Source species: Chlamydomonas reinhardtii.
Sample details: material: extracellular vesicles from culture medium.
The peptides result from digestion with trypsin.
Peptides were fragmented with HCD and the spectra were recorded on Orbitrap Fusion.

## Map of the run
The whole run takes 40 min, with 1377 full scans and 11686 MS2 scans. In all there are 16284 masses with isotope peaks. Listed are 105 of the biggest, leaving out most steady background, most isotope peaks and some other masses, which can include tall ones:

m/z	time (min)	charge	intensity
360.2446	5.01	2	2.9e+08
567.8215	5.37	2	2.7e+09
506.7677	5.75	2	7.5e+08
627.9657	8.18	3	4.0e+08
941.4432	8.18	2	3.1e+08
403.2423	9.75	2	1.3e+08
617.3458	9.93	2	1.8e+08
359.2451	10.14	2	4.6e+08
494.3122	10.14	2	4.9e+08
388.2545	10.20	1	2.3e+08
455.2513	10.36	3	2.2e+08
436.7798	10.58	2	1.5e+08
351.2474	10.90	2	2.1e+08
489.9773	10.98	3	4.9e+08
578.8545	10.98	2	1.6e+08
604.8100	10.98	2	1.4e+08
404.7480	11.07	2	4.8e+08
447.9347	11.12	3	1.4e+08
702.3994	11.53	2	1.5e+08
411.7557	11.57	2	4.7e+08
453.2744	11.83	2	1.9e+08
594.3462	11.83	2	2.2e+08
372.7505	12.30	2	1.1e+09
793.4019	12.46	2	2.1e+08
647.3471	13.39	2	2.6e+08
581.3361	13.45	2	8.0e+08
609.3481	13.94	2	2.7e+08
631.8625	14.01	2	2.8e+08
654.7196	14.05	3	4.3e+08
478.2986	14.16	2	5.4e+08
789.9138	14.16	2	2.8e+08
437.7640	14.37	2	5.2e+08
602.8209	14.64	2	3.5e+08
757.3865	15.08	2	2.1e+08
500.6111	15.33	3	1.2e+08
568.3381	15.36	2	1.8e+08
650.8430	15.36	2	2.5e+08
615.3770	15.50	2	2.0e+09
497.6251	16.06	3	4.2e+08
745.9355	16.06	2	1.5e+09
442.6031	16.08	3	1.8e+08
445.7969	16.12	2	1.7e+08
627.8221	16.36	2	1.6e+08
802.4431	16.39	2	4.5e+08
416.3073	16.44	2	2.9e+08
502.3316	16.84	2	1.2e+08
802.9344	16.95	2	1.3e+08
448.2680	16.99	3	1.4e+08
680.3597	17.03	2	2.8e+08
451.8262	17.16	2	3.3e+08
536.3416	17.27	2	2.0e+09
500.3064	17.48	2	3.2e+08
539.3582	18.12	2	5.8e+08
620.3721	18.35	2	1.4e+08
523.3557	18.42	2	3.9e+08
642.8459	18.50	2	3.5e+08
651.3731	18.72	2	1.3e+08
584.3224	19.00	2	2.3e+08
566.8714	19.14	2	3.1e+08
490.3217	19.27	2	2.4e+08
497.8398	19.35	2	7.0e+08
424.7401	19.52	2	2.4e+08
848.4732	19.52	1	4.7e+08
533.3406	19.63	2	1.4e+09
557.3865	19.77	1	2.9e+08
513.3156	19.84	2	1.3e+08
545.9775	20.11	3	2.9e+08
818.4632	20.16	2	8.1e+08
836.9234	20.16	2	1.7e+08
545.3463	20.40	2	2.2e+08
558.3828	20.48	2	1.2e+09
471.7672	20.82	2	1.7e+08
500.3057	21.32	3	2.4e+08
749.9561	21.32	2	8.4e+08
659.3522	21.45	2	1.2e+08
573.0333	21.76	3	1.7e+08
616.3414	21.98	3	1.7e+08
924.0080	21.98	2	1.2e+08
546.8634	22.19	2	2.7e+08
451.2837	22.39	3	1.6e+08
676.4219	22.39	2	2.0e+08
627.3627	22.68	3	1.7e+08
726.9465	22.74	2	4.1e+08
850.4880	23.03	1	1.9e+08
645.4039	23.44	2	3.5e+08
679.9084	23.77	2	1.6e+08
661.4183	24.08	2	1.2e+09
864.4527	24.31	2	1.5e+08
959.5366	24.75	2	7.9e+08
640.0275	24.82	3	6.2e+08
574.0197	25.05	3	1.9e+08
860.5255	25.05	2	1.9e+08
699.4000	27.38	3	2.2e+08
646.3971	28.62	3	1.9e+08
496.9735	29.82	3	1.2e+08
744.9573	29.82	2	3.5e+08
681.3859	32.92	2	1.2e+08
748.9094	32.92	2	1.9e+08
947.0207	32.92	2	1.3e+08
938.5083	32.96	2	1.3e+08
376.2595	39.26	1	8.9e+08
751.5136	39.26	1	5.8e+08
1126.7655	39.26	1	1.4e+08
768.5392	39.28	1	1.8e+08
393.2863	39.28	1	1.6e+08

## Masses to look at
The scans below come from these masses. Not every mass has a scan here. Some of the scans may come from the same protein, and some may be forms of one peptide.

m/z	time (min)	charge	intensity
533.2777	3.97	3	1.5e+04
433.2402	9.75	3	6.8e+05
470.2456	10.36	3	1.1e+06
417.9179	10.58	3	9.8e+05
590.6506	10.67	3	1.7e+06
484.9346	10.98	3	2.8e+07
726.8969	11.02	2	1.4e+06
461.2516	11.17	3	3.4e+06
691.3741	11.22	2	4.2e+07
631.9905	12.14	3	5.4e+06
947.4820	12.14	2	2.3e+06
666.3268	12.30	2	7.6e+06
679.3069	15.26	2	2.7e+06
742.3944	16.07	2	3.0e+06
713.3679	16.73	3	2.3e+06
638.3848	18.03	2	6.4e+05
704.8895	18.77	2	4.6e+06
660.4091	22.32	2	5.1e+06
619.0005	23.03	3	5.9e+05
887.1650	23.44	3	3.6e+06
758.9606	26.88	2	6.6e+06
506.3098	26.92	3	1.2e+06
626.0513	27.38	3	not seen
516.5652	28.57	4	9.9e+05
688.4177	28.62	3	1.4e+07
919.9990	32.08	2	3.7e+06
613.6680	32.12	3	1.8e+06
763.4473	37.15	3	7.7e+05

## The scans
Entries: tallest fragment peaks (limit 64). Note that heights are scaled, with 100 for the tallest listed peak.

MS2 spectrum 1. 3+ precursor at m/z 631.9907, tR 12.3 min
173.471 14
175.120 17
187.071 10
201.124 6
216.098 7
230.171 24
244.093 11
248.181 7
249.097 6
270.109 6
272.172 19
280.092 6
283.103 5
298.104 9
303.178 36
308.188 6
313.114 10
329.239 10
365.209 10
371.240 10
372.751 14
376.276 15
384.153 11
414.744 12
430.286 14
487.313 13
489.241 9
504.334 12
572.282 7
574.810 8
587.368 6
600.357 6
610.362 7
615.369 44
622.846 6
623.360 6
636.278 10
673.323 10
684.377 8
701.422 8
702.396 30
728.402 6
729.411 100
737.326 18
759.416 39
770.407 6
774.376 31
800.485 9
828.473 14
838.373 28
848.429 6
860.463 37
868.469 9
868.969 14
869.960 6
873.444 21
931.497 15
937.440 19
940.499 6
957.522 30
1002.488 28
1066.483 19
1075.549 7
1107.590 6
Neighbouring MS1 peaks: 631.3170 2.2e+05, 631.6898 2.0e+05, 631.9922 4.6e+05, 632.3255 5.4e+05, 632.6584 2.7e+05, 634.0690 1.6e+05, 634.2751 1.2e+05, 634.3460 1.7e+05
Matches:
1. [TMT6plex]-VTGQNVEVTTM[Oxidation]ADQR (0.99)
Peaks accounted for:
- y1, 175.12
- int. AD, 187.07
- int. VT, 201.12
- int. DQ-CO, 216.10
- whole tag, 230.17
- int. DQ, 244.09
- y2, 303.18
- b1, 329.24
- b2, 430.29
- b3, 487.31
- y4, 489.24
- y5-CH4SO, 572.28
- a4, 587.37
- b4, 615.37
- y5, 636.28
- y6-CH4SO, 673.32
- b5, 729.41
- y6, 737.33
- y7-CH4SO, 774.38
- a6, 800.49
- b6, 828.47
- y7, 838.37
- y8-CH4SO, 873.44
- y8, 937.44
- b7-NH3, 940.50
- b7, 957.52
- y9-CH4SO, 1002.49
- y9, 1066.48

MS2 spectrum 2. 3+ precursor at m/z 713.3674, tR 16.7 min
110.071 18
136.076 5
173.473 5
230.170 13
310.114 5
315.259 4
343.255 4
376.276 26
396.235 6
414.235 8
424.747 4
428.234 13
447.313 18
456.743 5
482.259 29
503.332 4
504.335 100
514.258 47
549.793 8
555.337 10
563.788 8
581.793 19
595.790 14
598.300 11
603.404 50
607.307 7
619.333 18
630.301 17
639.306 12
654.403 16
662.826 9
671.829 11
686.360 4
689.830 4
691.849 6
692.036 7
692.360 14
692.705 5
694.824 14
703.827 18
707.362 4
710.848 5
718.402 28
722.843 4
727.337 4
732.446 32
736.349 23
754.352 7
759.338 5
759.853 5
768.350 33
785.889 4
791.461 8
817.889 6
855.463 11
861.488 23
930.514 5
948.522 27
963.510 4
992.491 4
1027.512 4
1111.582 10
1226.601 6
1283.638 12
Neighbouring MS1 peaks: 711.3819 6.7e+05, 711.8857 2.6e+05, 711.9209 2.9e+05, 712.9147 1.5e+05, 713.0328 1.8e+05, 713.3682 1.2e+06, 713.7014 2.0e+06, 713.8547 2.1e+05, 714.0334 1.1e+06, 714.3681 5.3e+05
Matches:
1. [TMT6plex]-LM[Oxidation]EVHGDYSEEVGAK[TMT6plex] (0.99)
Peaks accounted for:
- H immonium, 110.07
- Y immonium, 136.08
- whole tag, 230.17
- int. HGD, 310.11
- a1, 315.26
- b1, 343.26
- y1, 376.28
- b5++, 428.23
- y2, 447.31
- b6++, 456.74
- y3, 504.34
- b7++, 514.26
- b3-CH4SO, 555.34
- b8++, 595.79
- y4, 603.40
- b3, 619.33
- b9-H2O++, 630.30
- b9++, 639.31
- b4-CH4SO, 654.40
- p-CH4SO+++, 692.04
- b10-H2O++, 694.82
- b10++, 703.83
- p-H2O+++, 707.36
- y11++, 710.85
- b4, 718.40
- y5, 732.45
- b11-H2O++, 759.34
- b11++, 768.35
- b5-CH4SO, 791.46
- b12++, 817.89
- b5, 855.46
- y6, 861.49
- y7-H2O, 930.51
- y7, 948.52
- b7-CH4SO, 963.51
- b7, 1027.51
- y8, 1111.58
- y9, 1226.60
- y10, 1283.64

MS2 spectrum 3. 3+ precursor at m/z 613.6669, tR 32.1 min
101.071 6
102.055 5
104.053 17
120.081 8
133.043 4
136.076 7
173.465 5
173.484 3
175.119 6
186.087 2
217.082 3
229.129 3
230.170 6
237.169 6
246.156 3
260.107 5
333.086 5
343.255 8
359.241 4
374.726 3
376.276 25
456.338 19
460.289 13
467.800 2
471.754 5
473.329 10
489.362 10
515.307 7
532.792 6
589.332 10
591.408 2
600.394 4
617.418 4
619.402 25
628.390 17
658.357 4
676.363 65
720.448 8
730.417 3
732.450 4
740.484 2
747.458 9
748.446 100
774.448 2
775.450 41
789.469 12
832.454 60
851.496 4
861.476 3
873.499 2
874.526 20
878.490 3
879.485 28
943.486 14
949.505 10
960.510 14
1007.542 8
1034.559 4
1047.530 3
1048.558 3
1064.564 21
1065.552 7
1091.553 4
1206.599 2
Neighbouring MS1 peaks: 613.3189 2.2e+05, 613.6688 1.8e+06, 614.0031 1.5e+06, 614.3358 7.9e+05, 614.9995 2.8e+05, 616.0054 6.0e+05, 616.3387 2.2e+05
Matches:
1. [TMT6plex]-ILYEMQGVSETIAR (0.99)
Peaks accounted for:
- Q immonium, 101.07
- E immonium, 102.06
- M immonium, 104.05
- Y immonium, 136.08
- y1, 175.12
- int. QG, 186.09
- int. SE, 217.08
- y2-NH3, 229.13
- whole tag, 230.17
- y2, 246.16
- int. MQ, 260.11
- b1, 343.26
- y3, 359.24
- b2, 456.34
- y4, 460.29
- y9-H2O++, 471.75
- y5, 589.33
- a3, 591.41
- b3, 619.40
- y6-H2O, 658.36
- y6, 676.36
- a4, 720.45
- b4, 748.45
- y8, 832.45
- a5, 851.50
- b5-H2O, 861.48
- b5, 879.49
- y9-NH3, 943.49
- y9, 960.51
- b6, 1007.54
- b7-NH3, 1047.53
- b7, 1064.56
- y10, 1091.55

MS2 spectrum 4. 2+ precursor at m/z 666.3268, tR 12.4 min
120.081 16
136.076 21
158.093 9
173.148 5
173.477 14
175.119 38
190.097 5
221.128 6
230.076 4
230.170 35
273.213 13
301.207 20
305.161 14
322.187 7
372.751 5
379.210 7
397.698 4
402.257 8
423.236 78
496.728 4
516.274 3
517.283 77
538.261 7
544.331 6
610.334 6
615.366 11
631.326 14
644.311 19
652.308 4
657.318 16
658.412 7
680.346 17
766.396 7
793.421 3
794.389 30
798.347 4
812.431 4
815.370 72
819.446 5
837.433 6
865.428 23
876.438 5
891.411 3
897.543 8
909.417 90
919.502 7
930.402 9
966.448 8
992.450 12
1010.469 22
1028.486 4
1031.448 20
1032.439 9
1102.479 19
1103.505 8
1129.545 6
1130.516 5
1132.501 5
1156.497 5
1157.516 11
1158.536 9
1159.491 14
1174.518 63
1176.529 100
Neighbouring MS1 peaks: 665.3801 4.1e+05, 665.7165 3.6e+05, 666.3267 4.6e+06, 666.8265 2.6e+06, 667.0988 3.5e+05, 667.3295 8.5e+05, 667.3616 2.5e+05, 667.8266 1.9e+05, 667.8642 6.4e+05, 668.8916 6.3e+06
Matches:
1. [TMT6plex]-ATDYNDTFR (0.99)
Peaks accounted for:
- F immonium, 120.08
- Y immonium, 136.08
- y1-NH3, 158.09
- y1, 175.12
- int. ND, 230.08
- whole tag, 230.17
- a1, 273.21
- b1, 301.21
- y2-NH3, 305.16
- y2, 322.19
- b2, 402.26
- y3, 423.24
- b3, 517.28
- y4, 538.26
- y5, 652.31
- p-H2O++, 657.32
- b4, 680.35
- a5, 766.40
- b5, 794.39
- y6-NH3, 798.35
- y6, 815.37
- b6-H2O, 891.41
- b6, 909.42
- y7, 930.40
- b7-H2O, 992.45
- b7, 1010.47
- y8, 1031.45
- b8, 1157.52
Probable second peptide in the scan: [TMT6plex]-DASQYAYTNA, 2+, precursor 666.82. Ions: b4 631.33, b6 865.43, b7 1028.49, b8 1129.55

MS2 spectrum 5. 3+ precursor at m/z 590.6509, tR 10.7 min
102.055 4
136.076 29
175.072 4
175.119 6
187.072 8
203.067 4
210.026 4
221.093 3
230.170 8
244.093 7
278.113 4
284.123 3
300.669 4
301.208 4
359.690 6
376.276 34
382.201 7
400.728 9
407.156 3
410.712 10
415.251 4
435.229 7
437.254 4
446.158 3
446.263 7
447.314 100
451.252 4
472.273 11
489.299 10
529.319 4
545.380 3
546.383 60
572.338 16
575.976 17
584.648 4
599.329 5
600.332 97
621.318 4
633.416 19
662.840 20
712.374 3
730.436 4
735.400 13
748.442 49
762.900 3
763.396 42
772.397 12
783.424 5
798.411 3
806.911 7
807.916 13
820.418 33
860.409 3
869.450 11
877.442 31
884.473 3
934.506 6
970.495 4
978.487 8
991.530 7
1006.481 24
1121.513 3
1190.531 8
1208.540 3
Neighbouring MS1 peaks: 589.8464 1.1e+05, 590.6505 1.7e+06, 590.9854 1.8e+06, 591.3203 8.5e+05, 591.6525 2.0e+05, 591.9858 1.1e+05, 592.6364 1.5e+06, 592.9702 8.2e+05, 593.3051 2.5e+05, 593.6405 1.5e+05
Matches:
1. [TMT6plex]-ALDRDTPPGGDVTAR (0.90)
Peaks accounted for:
- y1, 175.12
- whole tag, 230.17
- b1, 301.21
- b5++, 400.73
- y9++, 435.23
- b6++, 451.25
- b3, 529.32
- p-H2O+++, 584.65
- y12++, 621.32
- b11++, 662.84
- b12++, 712.37
- b13++, 762.90
- y8, 772.40
- b5-NH3, 783.42
- b14++, 798.41
- y9, 869.45
- b6-NH3, 884.47
- y10, 970.50

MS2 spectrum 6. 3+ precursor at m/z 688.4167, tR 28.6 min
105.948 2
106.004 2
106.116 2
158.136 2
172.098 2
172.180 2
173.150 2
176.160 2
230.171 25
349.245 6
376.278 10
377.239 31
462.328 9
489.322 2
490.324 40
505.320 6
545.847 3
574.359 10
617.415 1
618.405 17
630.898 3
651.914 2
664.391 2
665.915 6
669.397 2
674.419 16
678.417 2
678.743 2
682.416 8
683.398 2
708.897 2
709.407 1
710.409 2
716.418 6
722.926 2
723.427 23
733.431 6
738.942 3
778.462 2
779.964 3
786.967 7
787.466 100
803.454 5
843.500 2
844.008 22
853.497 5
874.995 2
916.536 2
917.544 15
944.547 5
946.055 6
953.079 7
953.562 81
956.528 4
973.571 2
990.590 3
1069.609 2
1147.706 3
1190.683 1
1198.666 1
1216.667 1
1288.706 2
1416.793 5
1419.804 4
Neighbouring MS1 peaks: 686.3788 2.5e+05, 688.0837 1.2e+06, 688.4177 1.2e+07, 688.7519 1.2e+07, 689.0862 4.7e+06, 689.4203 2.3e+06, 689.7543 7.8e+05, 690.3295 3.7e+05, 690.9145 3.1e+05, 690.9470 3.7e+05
Matches:
1. [TMT6plex]-FIPESIGK[TMT6plex]DIEK[TMT6plex] (0.99)
Peaks accounted for:
- whole tag, 230.17
- a1, 349.25
- y1, 376.28
- b1, 377.24
- a2, 462.33
- b2, 490.32
- y2, 505.32
- y5++, 545.85
- y6++, 574.36
- y3, 618.41
- y7++, 630.90
- b8++, 665.92
- y8++, 674.42
- p-H2O+++, 682.42
- b4, 716.42
- b9++, 723.43
- y4, 733.43
- y9++, 738.94
- y10-H2O++, 778.46
- b10++, 779.96
- y10++, 787.47
- b5, 803.45
- y11++, 844.01
- b6, 916.54
- y6, 1147.71

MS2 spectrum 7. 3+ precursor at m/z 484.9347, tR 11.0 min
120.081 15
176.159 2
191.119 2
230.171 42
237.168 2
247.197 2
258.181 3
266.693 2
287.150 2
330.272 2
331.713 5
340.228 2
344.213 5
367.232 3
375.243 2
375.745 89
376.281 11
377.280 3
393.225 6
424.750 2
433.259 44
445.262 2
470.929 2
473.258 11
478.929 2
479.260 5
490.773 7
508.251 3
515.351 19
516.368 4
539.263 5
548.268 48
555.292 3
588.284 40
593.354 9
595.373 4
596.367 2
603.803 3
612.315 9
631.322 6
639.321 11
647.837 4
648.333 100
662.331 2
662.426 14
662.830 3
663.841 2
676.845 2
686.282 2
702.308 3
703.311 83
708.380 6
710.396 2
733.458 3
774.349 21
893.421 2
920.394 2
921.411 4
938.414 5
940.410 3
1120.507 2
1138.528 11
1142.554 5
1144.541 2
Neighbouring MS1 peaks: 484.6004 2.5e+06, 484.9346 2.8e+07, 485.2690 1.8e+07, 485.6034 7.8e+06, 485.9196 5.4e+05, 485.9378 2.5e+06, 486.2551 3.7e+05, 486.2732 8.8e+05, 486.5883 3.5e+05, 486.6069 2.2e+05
Matches:
1. [TMT6plex]-NEDDAFRK[TMT6plex] (0.99)
Peaks accounted for:
- F immonium, 120.08
- whole tag, 230.17
- y2-NH3++, 258.18
- y2++, 266.69
- y3-NH3++, 331.71
- y3++, 340.23
- b1, 344.21
- y4-NH3++, 367.23
- y4++, 375.75
- y5-NH3++, 424.75
- y5++, 433.26
- a2, 445.26
- b2, 473.26
- p-H2O+++, 478.93
- p-NH3+++, 479.26
- y6++, 490.77
- y2-NH3, 515.35
- b7++, 539.26
- y7++, 555.29
- b3, 588.28
- y3-NH3, 662.43
- b4-NH3, 686.28
- b4, 703.31
- y4-NH3, 733.46
- b5, 774.35
- a6, 893.42
- b6, 921.41

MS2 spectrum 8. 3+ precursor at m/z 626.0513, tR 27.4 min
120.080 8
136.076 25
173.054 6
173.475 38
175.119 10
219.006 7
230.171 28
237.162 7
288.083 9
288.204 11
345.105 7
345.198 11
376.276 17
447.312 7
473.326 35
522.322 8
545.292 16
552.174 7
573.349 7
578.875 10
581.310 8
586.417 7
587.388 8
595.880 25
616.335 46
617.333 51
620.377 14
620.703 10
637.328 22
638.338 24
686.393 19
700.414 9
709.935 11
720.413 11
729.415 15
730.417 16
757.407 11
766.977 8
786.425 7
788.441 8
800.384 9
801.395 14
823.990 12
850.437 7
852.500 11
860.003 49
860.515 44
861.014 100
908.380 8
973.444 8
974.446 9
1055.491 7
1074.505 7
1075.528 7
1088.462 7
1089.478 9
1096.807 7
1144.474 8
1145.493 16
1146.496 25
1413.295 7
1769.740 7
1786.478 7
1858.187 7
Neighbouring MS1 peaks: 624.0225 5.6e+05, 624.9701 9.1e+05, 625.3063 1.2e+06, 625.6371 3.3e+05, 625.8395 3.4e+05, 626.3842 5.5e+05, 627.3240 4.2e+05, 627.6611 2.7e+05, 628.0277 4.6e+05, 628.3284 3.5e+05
Matches:
1. [TMT6plex]-DLLDK[TMT6plex]LNETK[TMT6plex] (0.90)
Peaks accounted for:
- whole tag, 230.17
- b1, 345.20
- y1, 376.28
- b6++, 578.88
- y6++, 595.88
- p-NH3+++, 620.38
- b4, 686.39
- b8++, 700.41
- y8++, 709.94
- y4, 720.41

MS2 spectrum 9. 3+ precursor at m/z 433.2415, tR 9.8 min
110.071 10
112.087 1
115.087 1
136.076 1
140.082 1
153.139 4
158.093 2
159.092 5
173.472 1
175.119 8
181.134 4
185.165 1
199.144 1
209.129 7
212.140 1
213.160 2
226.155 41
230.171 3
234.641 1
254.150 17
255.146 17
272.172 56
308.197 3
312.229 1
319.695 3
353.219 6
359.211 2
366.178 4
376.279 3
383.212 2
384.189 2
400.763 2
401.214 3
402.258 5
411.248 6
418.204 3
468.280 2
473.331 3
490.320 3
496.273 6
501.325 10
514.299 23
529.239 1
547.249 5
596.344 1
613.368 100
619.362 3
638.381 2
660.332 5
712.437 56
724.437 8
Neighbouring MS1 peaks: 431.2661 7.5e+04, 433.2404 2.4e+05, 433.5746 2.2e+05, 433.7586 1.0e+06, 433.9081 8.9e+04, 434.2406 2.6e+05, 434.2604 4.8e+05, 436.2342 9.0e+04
Matches:
1. [TMT6plex]-ATVHLEAGDR (0.90)
Peaks accounted for:
- H immonium, 110.07
- R-NH3 immonium, 112.09
- y1-NH3, 158.09
- y1, 175.12
- whole tag, 230.17
- b4++, 319.70
- b2, 402.26
- y4, 418.20
- a3, 473.33
- b3, 501.33
- y5-H2O, 529.24
- y5, 547.25
- b4, 638.38
- y6, 660.33

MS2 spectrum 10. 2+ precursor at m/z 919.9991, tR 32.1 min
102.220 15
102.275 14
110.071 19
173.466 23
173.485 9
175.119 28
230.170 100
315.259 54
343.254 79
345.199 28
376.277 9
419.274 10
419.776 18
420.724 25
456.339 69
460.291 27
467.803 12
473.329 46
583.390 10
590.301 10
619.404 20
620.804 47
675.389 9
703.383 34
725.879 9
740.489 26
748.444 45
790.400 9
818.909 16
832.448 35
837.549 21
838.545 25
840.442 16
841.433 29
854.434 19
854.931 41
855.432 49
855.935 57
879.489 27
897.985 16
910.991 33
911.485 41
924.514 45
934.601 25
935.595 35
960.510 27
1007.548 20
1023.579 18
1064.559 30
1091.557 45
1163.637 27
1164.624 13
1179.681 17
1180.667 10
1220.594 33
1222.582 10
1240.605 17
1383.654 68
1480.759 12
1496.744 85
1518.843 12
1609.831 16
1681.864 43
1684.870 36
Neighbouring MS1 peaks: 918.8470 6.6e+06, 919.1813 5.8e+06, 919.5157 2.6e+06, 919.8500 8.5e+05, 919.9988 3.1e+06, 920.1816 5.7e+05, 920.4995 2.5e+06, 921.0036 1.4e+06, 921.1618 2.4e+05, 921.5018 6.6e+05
The same neutral mass as scan 3, at another charge and at about the same time. Recurring here: that scan's b5, b6, b7, y1, y4, y8, y9 and y10.
Matches:
1. [TMT6plex]-ILYEMQGVSETIAR (0.99)
Peaks accounted for:
- y1, 175.12
- whole tag, 230.17
- a1, 315.26
- b1, 343.25
- b2, 456.34
- y4, 460.29
- b3, 619.40
- b4, 748.44
- y8, 832.45
- b5, 879.49
- p-H2O++, 910.99
- p-NH3++, 911.49
- y9, 960.51
- b6, 1007.55
- b7, 1064.56
- y10, 1091.56
- b8, 1163.64
- y11, 1220.59
- y12, 1383.65
- b11, 1480.76
- y13, 1496.74

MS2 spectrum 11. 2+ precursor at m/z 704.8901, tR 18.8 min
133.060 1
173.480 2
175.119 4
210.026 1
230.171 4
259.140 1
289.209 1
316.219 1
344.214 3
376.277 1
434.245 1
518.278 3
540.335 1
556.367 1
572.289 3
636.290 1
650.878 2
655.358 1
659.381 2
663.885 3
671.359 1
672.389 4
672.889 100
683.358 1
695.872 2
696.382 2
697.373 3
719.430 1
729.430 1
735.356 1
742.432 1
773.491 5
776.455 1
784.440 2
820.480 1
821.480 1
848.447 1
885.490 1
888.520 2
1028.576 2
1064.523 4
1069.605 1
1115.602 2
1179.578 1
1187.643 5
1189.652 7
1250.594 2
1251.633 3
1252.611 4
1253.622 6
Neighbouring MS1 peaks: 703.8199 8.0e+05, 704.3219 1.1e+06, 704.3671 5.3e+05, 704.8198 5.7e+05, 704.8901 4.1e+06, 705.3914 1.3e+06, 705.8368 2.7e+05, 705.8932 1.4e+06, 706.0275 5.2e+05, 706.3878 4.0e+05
Matches:
1. [TMT6plex]-SGM[Oxidation]DVITLATR (0.90)
Peaks accounted for:
- y1, 175.12
- whole tag, 230.17
- y2-NH3, 259.14
- a1, 289.21
- y9++, 518.28
- b4-CH4SO, 572.29
- b4, 636.29
- b5-CH4SO, 671.36
- p-CH4SO++, 672.89
- p-NH3++, 696.38
- b5, 735.36
- y7, 773.49
- b6-CH4SO, 784.44
- b6, 848.45
- b7-CH4SO, 885.49
- y8, 888.52
- y10-CH4SO, 1028.58
- b9-H2O, 1115.60

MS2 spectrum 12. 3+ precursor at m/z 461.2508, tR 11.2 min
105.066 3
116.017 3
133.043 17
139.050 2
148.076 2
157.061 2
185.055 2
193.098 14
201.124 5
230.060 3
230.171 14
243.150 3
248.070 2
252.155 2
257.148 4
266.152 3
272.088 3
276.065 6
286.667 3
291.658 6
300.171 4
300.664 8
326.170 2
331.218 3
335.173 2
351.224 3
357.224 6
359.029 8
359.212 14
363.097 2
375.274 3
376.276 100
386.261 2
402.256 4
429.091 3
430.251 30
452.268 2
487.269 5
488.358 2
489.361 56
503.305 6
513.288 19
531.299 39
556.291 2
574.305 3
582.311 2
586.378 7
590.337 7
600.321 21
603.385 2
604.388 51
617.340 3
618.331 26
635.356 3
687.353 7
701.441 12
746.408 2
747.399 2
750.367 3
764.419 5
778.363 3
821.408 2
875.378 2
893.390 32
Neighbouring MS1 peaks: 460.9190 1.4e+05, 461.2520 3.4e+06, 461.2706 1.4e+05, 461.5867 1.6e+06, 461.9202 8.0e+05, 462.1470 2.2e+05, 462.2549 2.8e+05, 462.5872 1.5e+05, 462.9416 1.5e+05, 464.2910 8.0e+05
Matches:
1. [TMT6plex]-EATSC[Carbamidomethyl]DLK[TMT6plex] (0.99)
Peaks accounted for:
- C(cam) immonium, 133.04
- int. SC[Carbamidomethyl]-H2O, 230.06
- whole tag, 230.17
- int. SC[Carbamidomethyl], 248.07
- int. C[Carbamidomethyl]D, 276.07
- a1, 331.22
- b1, 359.21
- int. SC[Carbamidomethyl]D, 363.10
- y1, 376.28
- a2, 402.26
- b2, 430.25
- y2, 489.36
- a3, 503.31
- b3-H2O, 513.29
- b3, 531.30
- y3-H2O, 586.38
- a4, 590.34
- b4-H2O, 600.32
- y3, 604.39
- b4, 618.33
- y4-H2O, 746.41
- y4-NH3, 747.40
- a5, 750.37
- y4, 764.42
- b5, 778.36
- b6-H2O, 875.38
- b6, 893.39

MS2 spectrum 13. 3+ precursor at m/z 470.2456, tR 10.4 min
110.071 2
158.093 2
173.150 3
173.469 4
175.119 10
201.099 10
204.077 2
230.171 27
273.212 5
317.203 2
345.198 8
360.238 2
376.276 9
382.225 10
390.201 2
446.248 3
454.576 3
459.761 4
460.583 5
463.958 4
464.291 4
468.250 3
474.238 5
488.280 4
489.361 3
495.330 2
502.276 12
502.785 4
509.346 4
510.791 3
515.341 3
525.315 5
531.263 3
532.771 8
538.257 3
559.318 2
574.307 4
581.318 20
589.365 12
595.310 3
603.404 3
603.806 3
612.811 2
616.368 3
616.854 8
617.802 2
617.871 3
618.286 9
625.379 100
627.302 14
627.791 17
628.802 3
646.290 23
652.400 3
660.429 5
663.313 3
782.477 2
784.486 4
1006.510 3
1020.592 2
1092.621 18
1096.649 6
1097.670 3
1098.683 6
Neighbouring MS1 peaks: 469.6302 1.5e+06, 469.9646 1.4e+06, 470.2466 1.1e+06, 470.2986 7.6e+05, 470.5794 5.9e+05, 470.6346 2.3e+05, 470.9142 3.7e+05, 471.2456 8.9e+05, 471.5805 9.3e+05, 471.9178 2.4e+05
Matches: no peptide assigned

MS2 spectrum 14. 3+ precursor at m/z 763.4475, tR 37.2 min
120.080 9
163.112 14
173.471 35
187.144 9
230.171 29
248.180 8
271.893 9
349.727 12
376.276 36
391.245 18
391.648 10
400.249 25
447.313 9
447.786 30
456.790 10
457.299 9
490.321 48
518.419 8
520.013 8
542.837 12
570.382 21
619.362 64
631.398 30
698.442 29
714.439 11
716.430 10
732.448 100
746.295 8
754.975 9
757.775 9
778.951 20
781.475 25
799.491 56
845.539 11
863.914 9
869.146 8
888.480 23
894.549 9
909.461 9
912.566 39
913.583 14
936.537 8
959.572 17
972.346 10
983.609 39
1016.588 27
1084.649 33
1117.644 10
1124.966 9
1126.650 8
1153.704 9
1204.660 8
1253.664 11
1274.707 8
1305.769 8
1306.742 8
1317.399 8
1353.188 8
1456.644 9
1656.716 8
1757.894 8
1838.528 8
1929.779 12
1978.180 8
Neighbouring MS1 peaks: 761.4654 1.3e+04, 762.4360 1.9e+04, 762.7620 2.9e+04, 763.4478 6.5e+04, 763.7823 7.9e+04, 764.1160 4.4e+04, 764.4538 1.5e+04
Matches:
1. [TMT6plex]-NLLQTLATSTGNILENK[TMT6plex] (0.99)
Peaks accounted for:
- whole tag, 230.17
- y1, 376.28
- b2, 457.30
- y2, 490.32
- b3, 570.38
- y3, 619.36
- b4, 698.44
- y4-H2O, 714.44
- y4, 732.45
- p-NH3+++, 757.78
- b5-H2O, 781.48
- b5, 799.49
- y5, 845.54
- b6-H2O, 894.55
- b6, 912.57
- y6, 959.57
- b7, 983.61
- y7, 1016.59
- b8, 1084.65
- y8, 1117.64
- y9, 1204.66

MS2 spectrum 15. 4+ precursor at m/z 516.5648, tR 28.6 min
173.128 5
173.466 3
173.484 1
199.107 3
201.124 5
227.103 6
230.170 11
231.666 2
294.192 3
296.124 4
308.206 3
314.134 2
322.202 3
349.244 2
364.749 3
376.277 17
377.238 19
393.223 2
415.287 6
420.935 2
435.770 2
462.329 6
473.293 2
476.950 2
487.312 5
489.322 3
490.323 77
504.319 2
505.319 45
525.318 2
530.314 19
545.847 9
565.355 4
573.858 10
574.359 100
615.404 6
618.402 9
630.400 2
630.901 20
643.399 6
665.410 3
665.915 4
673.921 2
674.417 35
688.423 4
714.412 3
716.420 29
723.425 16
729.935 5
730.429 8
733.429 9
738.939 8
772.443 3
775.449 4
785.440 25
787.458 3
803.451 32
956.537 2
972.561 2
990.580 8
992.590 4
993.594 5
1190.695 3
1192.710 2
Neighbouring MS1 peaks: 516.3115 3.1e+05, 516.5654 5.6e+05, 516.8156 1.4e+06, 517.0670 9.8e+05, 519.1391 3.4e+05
The same neutral mass as scan 6, in a different charge state and at about the same time. Shared peaks include that scan's y3, y4, y5++, y6++, y7++, y8++, y9++ and y10++.
Matches:
1. [TMT6plex]-FIPESIGK[TMT6plex]DIEK[TMT6plex] (0.99)
Peaks accounted for:
- int. SI-CO, 173.13
- int. PE-CO, 199.11
- int. SI, 201.12
- int. PE, 227.10
- whole tag, 230.17
- int. PES-H2O, 296.12
- int. PES, 314.13
- a1, 349.24
- y1, 376.28
- b1, 377.24
- int. GK[TMT6plex], 415.29
- y7+++, 420.94
- a2, 462.33
- int. K[TMT6plex]D, 473.29
- y2-H2O, 487.31
- b2, 490.32
- y2, 505.32
- y10+++, 525.32
- int. GK[TMT6plex]D, 530.31
- y5++, 545.85
- y6-H2O++, 565.36
- y6++, 574.36
- int. SIGK[TMT6plex], 615.40
- y3, 618.40
- y7++, 630.90
- int. IGK[TMT6plex]D, 643.40
- y8-H2O++, 665.41
- b8++, 665.92
- y8++, 674.42
- p+++, 688.42
- b4, 716.42
- b9++, 723.43
- y9-H2O++, 729.94
- y9-NH3++, 730.43
- y4, 733.43
- y9++, 738.94
- b5-H2O, 785.44
- y10++, 787.46
- b5, 803.45

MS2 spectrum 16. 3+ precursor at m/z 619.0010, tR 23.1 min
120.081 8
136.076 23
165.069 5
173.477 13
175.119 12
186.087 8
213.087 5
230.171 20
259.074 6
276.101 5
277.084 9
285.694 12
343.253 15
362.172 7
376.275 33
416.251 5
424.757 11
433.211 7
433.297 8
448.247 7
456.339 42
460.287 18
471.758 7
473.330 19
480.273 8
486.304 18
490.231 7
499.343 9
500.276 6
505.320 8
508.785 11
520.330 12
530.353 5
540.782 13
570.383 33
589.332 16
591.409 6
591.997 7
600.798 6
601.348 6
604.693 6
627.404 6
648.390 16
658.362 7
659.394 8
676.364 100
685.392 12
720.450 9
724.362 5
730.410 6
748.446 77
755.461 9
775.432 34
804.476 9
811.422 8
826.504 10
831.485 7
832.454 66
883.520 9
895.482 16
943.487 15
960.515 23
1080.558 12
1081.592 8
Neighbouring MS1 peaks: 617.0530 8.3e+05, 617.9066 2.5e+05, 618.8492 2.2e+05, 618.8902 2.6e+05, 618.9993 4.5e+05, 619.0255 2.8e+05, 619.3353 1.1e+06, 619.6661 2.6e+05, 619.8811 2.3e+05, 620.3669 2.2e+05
Relative to scan 10, the neutral mass is about 16.00 Da heavier. Shared peaks include scan 10's b1, b2, b4, y1, y4, y8 and y9. Shifted by that mass: that scan's b5 to 895.48, b7 to 1080.56.
Matches:
1. [TMT6plex]-ILYEM[Oxidation]QGVSETIAR (0.99)
Peaks accounted for:
- Y immonium, 136.08
- y1, 175.12
- int. QG, 186.09
- whole tag, 230.17
- int. EM[Oxidation]-H2O, 259.07
- int. M[Oxidation]Q, 276.10
- int. EM[Oxidation], 277.08
- b1, 343.25
- b2, 456.34
- y4, 460.29
- y9-H2O++, 471.76
- y5, 589.33
- a3, 591.41
- y6, 676.36
- a4, 720.45
- b4, 748.45
- y7, 775.43
- b5-CH4SO, 831.49
- y8, 832.45
- b5, 895.48
- y9-NH3, 943.49
- y9, 960.52
- b7, 1080.56

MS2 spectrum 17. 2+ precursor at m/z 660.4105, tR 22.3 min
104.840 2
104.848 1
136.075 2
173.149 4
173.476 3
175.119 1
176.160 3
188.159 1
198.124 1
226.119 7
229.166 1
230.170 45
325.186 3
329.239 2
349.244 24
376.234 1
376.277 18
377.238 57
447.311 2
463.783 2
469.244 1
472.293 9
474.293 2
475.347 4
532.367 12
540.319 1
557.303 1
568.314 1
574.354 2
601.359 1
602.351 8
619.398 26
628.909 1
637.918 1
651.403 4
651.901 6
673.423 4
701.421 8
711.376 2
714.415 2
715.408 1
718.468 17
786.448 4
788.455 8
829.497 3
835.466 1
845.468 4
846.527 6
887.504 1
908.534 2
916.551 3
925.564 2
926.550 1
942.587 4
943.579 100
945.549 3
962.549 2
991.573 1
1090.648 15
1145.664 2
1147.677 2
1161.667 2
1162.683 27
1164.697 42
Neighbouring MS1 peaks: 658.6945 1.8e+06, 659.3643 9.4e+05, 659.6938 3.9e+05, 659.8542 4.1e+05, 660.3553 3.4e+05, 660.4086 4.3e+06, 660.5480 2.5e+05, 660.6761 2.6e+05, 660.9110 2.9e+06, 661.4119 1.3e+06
Matches:
1. [TMT6plex]-FPQVSGVK[TMT6plex] (0.99)
Peaks accounted for:
- int. PQ-CO, 198.12
- int. PQ, 226.12
- whole tag, 230.17
- int. PQV, 325.19
- a1, 349.24
- y1, 376.28
- b1, 377.24
- y7-NH3++, 463.78
- int. PQVSG, 469.24
- y7++, 472.29
- b2, 474.29
- y2, 475.35
- y3, 532.37
- int. PQVSGV, 568.31
- a3, 574.35
- b3, 602.35
- y4, 619.40
- p-H2O++, 651.40
- p-NH3++, 651.90
- a4, 673.42
- b4, 701.42
- y5, 718.47
- b5, 788.46
- y6-NH3, 829.50
- b6, 845.47
- y6, 846.53
- y7-H2O, 925.56
- y7-NH3, 926.55
- y7, 943.58

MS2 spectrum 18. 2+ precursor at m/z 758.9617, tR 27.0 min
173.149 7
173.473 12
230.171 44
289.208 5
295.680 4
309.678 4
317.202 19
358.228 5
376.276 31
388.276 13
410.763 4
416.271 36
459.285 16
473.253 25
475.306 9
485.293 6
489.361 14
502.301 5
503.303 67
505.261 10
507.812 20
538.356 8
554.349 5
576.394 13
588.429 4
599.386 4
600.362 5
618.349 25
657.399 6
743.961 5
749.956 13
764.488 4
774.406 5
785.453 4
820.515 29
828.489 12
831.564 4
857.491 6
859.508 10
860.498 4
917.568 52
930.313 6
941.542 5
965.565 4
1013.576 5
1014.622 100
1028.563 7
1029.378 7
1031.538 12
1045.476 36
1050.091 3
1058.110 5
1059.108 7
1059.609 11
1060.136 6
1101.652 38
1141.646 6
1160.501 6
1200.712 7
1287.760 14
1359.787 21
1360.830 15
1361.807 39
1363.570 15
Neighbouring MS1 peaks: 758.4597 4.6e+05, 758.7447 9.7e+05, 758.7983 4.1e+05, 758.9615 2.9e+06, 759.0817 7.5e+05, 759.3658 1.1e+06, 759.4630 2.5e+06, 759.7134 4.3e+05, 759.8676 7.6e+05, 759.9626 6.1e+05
Matches:
1. [TMT6plex]-SVSPPPFSLK[TMT6plex] (0.99)
Peaks accounted for:
- whole tag, 230.17
- a1, 289.21
- b1, 317.20
- y1, 376.28
- a2, 388.28
- y5++, 410.76
- b2, 416.27
- y6++, 459.29
- a3, 475.31
- b3-H2O, 485.29
- y2, 489.36
- b3, 503.30
- y7++, 507.81
- y3, 576.39
- b4, 600.36
- p-H2O++, 749.96
- y5, 820.52
- y6, 917.57
- y7, 1014.62
- b8, 1028.56
- y8, 1101.65
- b9, 1141.65
- y9, 1200.71

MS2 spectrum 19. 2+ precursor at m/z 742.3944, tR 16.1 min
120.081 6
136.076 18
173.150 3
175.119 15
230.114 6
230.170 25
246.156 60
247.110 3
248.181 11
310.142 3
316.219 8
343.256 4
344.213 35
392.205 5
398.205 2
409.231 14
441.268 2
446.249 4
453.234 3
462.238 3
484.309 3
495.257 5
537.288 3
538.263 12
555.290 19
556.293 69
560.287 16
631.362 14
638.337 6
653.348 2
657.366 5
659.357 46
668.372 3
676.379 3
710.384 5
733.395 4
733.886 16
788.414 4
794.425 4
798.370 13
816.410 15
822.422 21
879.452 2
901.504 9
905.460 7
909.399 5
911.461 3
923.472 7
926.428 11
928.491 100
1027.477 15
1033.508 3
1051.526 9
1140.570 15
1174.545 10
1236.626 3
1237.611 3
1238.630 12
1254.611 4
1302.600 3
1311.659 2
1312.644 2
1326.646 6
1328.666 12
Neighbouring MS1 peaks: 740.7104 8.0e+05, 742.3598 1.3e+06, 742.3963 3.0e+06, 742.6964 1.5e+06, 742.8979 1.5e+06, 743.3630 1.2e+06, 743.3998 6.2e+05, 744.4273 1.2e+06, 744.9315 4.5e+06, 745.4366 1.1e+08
Matches:
1. [TMT6plex]-NPDPYLPPDAR (0.99)
Peaks accounted for:
- Y immonium, 136.08
- y1, 175.12
- whole tag, 230.17
- y2, 246.16
- int. PDP, 310.14
- a1, 316.22
- b1, 344.21
- b2, 441.27
- y5-NH3, 538.26
- y5, 555.29
- b3, 556.29
- b4, 653.35
- y6, 668.37
- a5, 788.41
- b5, 816.41
- y8-NH3, 911.46
- y8, 928.49
- y10, 1140.57
- b9, 1238.63

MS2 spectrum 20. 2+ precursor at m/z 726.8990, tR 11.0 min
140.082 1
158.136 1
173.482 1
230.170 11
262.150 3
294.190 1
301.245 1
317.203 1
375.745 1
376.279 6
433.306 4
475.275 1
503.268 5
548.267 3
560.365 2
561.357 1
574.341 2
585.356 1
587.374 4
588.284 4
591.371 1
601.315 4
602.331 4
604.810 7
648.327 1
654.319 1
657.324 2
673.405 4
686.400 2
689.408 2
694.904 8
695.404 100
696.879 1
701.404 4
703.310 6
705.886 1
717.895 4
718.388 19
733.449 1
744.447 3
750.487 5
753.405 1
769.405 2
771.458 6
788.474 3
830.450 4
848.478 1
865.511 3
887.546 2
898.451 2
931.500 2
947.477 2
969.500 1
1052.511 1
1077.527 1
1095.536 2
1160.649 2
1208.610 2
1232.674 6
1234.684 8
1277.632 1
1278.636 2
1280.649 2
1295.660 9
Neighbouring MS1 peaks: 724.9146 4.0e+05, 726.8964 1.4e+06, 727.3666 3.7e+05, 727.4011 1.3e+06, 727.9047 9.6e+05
Same neutral mass as scan 7, in a different charge state and at about the same time. The peaks in common include that scan's b3, b4 and y4++.
Matches:
1. [TMT6plex]-NEDDAFRK[TMT6plex] (0.90)
Peaks accounted for:
- whole tag, 230.17
- y4++, 375.75
- y1, 376.28
- b3, 588.28
- b4, 703.31
- p-H2O++, 717.90
- p-NH3++, 718.39
- y4-NH3, 733.45
- y4, 750.49
- y5-NH3, 848.48
- y5, 865.51
- b7, 1077.53

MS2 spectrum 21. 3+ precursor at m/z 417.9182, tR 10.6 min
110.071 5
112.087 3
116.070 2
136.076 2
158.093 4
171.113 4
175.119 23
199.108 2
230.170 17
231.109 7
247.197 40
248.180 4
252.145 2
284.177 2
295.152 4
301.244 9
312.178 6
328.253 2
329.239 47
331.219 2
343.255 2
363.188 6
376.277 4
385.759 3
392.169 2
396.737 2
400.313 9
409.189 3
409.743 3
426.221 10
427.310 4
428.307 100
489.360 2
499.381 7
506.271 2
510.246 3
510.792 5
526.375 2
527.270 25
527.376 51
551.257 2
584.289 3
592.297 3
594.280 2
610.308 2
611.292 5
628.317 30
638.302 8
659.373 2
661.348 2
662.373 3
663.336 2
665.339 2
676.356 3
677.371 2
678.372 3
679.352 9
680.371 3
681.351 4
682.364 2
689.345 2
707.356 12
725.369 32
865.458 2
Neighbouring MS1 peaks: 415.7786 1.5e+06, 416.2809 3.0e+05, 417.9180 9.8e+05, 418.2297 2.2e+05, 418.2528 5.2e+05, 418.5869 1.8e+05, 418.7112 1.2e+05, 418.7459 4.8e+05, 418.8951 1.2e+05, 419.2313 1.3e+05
Matches:
1. [TMT6plex]-VVVPTTNHR (0.99)
Peaks accounted for:
- H immonium, 110.07
- R-NH3 immonium, 112.09
- y1-NH3, 158.09
- int. PT-CO, 171.11
- y1, 175.12
- int. PT, 199.11
- whole tag, 230.17
- y2-NH3, 295.15
- a1, 301.24
- y2, 312.18
- b1, 329.24
- y6++, 363.19
- a2, 400.31
- y3, 426.22
- b2, 428.31
- a3, 499.38
- y4-NH3, 510.25
- y4, 527.27
- b3, 527.38
- int. PTTNH, 551.26
- y5-H2O, 610.31
- y5-NH3, 611.29
- y5, 628.32
- y6-H2O, 707.36
- y6, 725.37

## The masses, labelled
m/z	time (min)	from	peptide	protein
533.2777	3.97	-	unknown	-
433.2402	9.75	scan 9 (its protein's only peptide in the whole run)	[TMT6plex]-ATVHLEAGDR	5-oxoprolinase (A0A2K3DJF9) (rests on one peptide)
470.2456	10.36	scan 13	unknown	-
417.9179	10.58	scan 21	[TMT6plex]-VVVPTTNHR	DHC1B
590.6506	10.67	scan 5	[TMT6plex]-ALDRDTPPGGDVTAR	DHC1B
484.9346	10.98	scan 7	[TMT6plex]-NEDDAFRK[TMT6plex]	CHLREDRAFT_168484
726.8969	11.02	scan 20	[TMT6plex]-NEDDAFRK[TMT6plex]	CHLREDRAFT_168484
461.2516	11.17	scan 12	[TMT6plex]-EATSC[Carbamidomethyl]DLK[TMT6plex]	CHLREDRAFT_168484
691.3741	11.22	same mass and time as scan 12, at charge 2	[TMT6plex]-EATSC[Carbamidomethyl]DLK[TMT6plex]	CHLREDRAFT_168484
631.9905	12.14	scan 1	[TMT6plex]-VTGQNVEVTTM[Oxidation]ADQR	DHC1B
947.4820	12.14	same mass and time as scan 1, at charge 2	[TMT6plex]-VTGQNVEVTTM[Oxidation]ADQR	DHC1B
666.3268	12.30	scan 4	[TMT6plex]-ATDYNDTFR	DHC1B
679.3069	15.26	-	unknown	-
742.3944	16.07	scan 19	[TMT6plex]-NPDPYLPPDAR	DHC1B
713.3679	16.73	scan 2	[TMT6plex]-LM[Oxidation]EVHGDYSEEVGAK[TMT6plex]	CHLREDRAFT_168484
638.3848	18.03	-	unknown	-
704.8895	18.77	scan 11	[TMT6plex]-SGM[Oxidation]DVITLATR	DHC1B
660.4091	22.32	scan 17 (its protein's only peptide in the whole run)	[TMT6plex]-FPQVSGVK[TMT6plex]	5'-nucleotidase (A0A2K3DXP6) (rests on one peptide)
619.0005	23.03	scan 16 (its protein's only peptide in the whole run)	[TMT6plex]-ILYEM[Oxidation]QGVSETIAR	rpl16 (rests on one peptide)
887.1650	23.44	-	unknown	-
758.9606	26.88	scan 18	[TMT6plex]-SVSPPPFSLK[TMT6plex]	DHC1B
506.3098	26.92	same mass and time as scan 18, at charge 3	[TMT6plex]-SVSPPPFSLK[TMT6plex]	DHC1B
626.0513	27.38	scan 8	[TMT6plex]-DLLDK[TMT6plex]LNETK[TMT6plex]	DHC1B
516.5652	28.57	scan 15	[TMT6plex]-FIPESIGK[TMT6plex]DIEK[TMT6plex]	CHLREDRAFT_168484
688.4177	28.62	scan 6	[TMT6plex]-FIPESIGK[TMT6plex]DIEK[TMT6plex]	CHLREDRAFT_168484
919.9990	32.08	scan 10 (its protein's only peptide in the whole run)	[TMT6plex]-ILYEMQGVSETIAR	rpl16 (rests on one peptide)
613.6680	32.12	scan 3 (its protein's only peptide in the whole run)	[TMT6plex]-ILYEMQGVSETIAR	rpl16 (rests on one peptide)
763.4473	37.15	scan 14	[TMT6plex]-NLLQTLATSTGNILENK[TMT6plex]	DHC1B

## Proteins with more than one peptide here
- Scans 1, 4, 5, 8, 11, 14, 18, 19 and 21: 9 peptides of Cytoplasmic dynein 2 heavy chain 1 (DHC1B, Q9SMH5). These scans cover residues 3314-3328, 3378-3386, 3393-3403, 3458-3484, 3549-3563, 3713-3722, 3910-3920 and 3980-3988 of its 4334 residues.
- Scans 2, 6, 7, 12, 15 and 20: 4 peptides of Small ribosomal subunit protein eS1 (CHLREDRAFT_168484, A8HS48). These scans cover residues 76-83, 175-182, 188-199 and 228-242 of its 259 residues.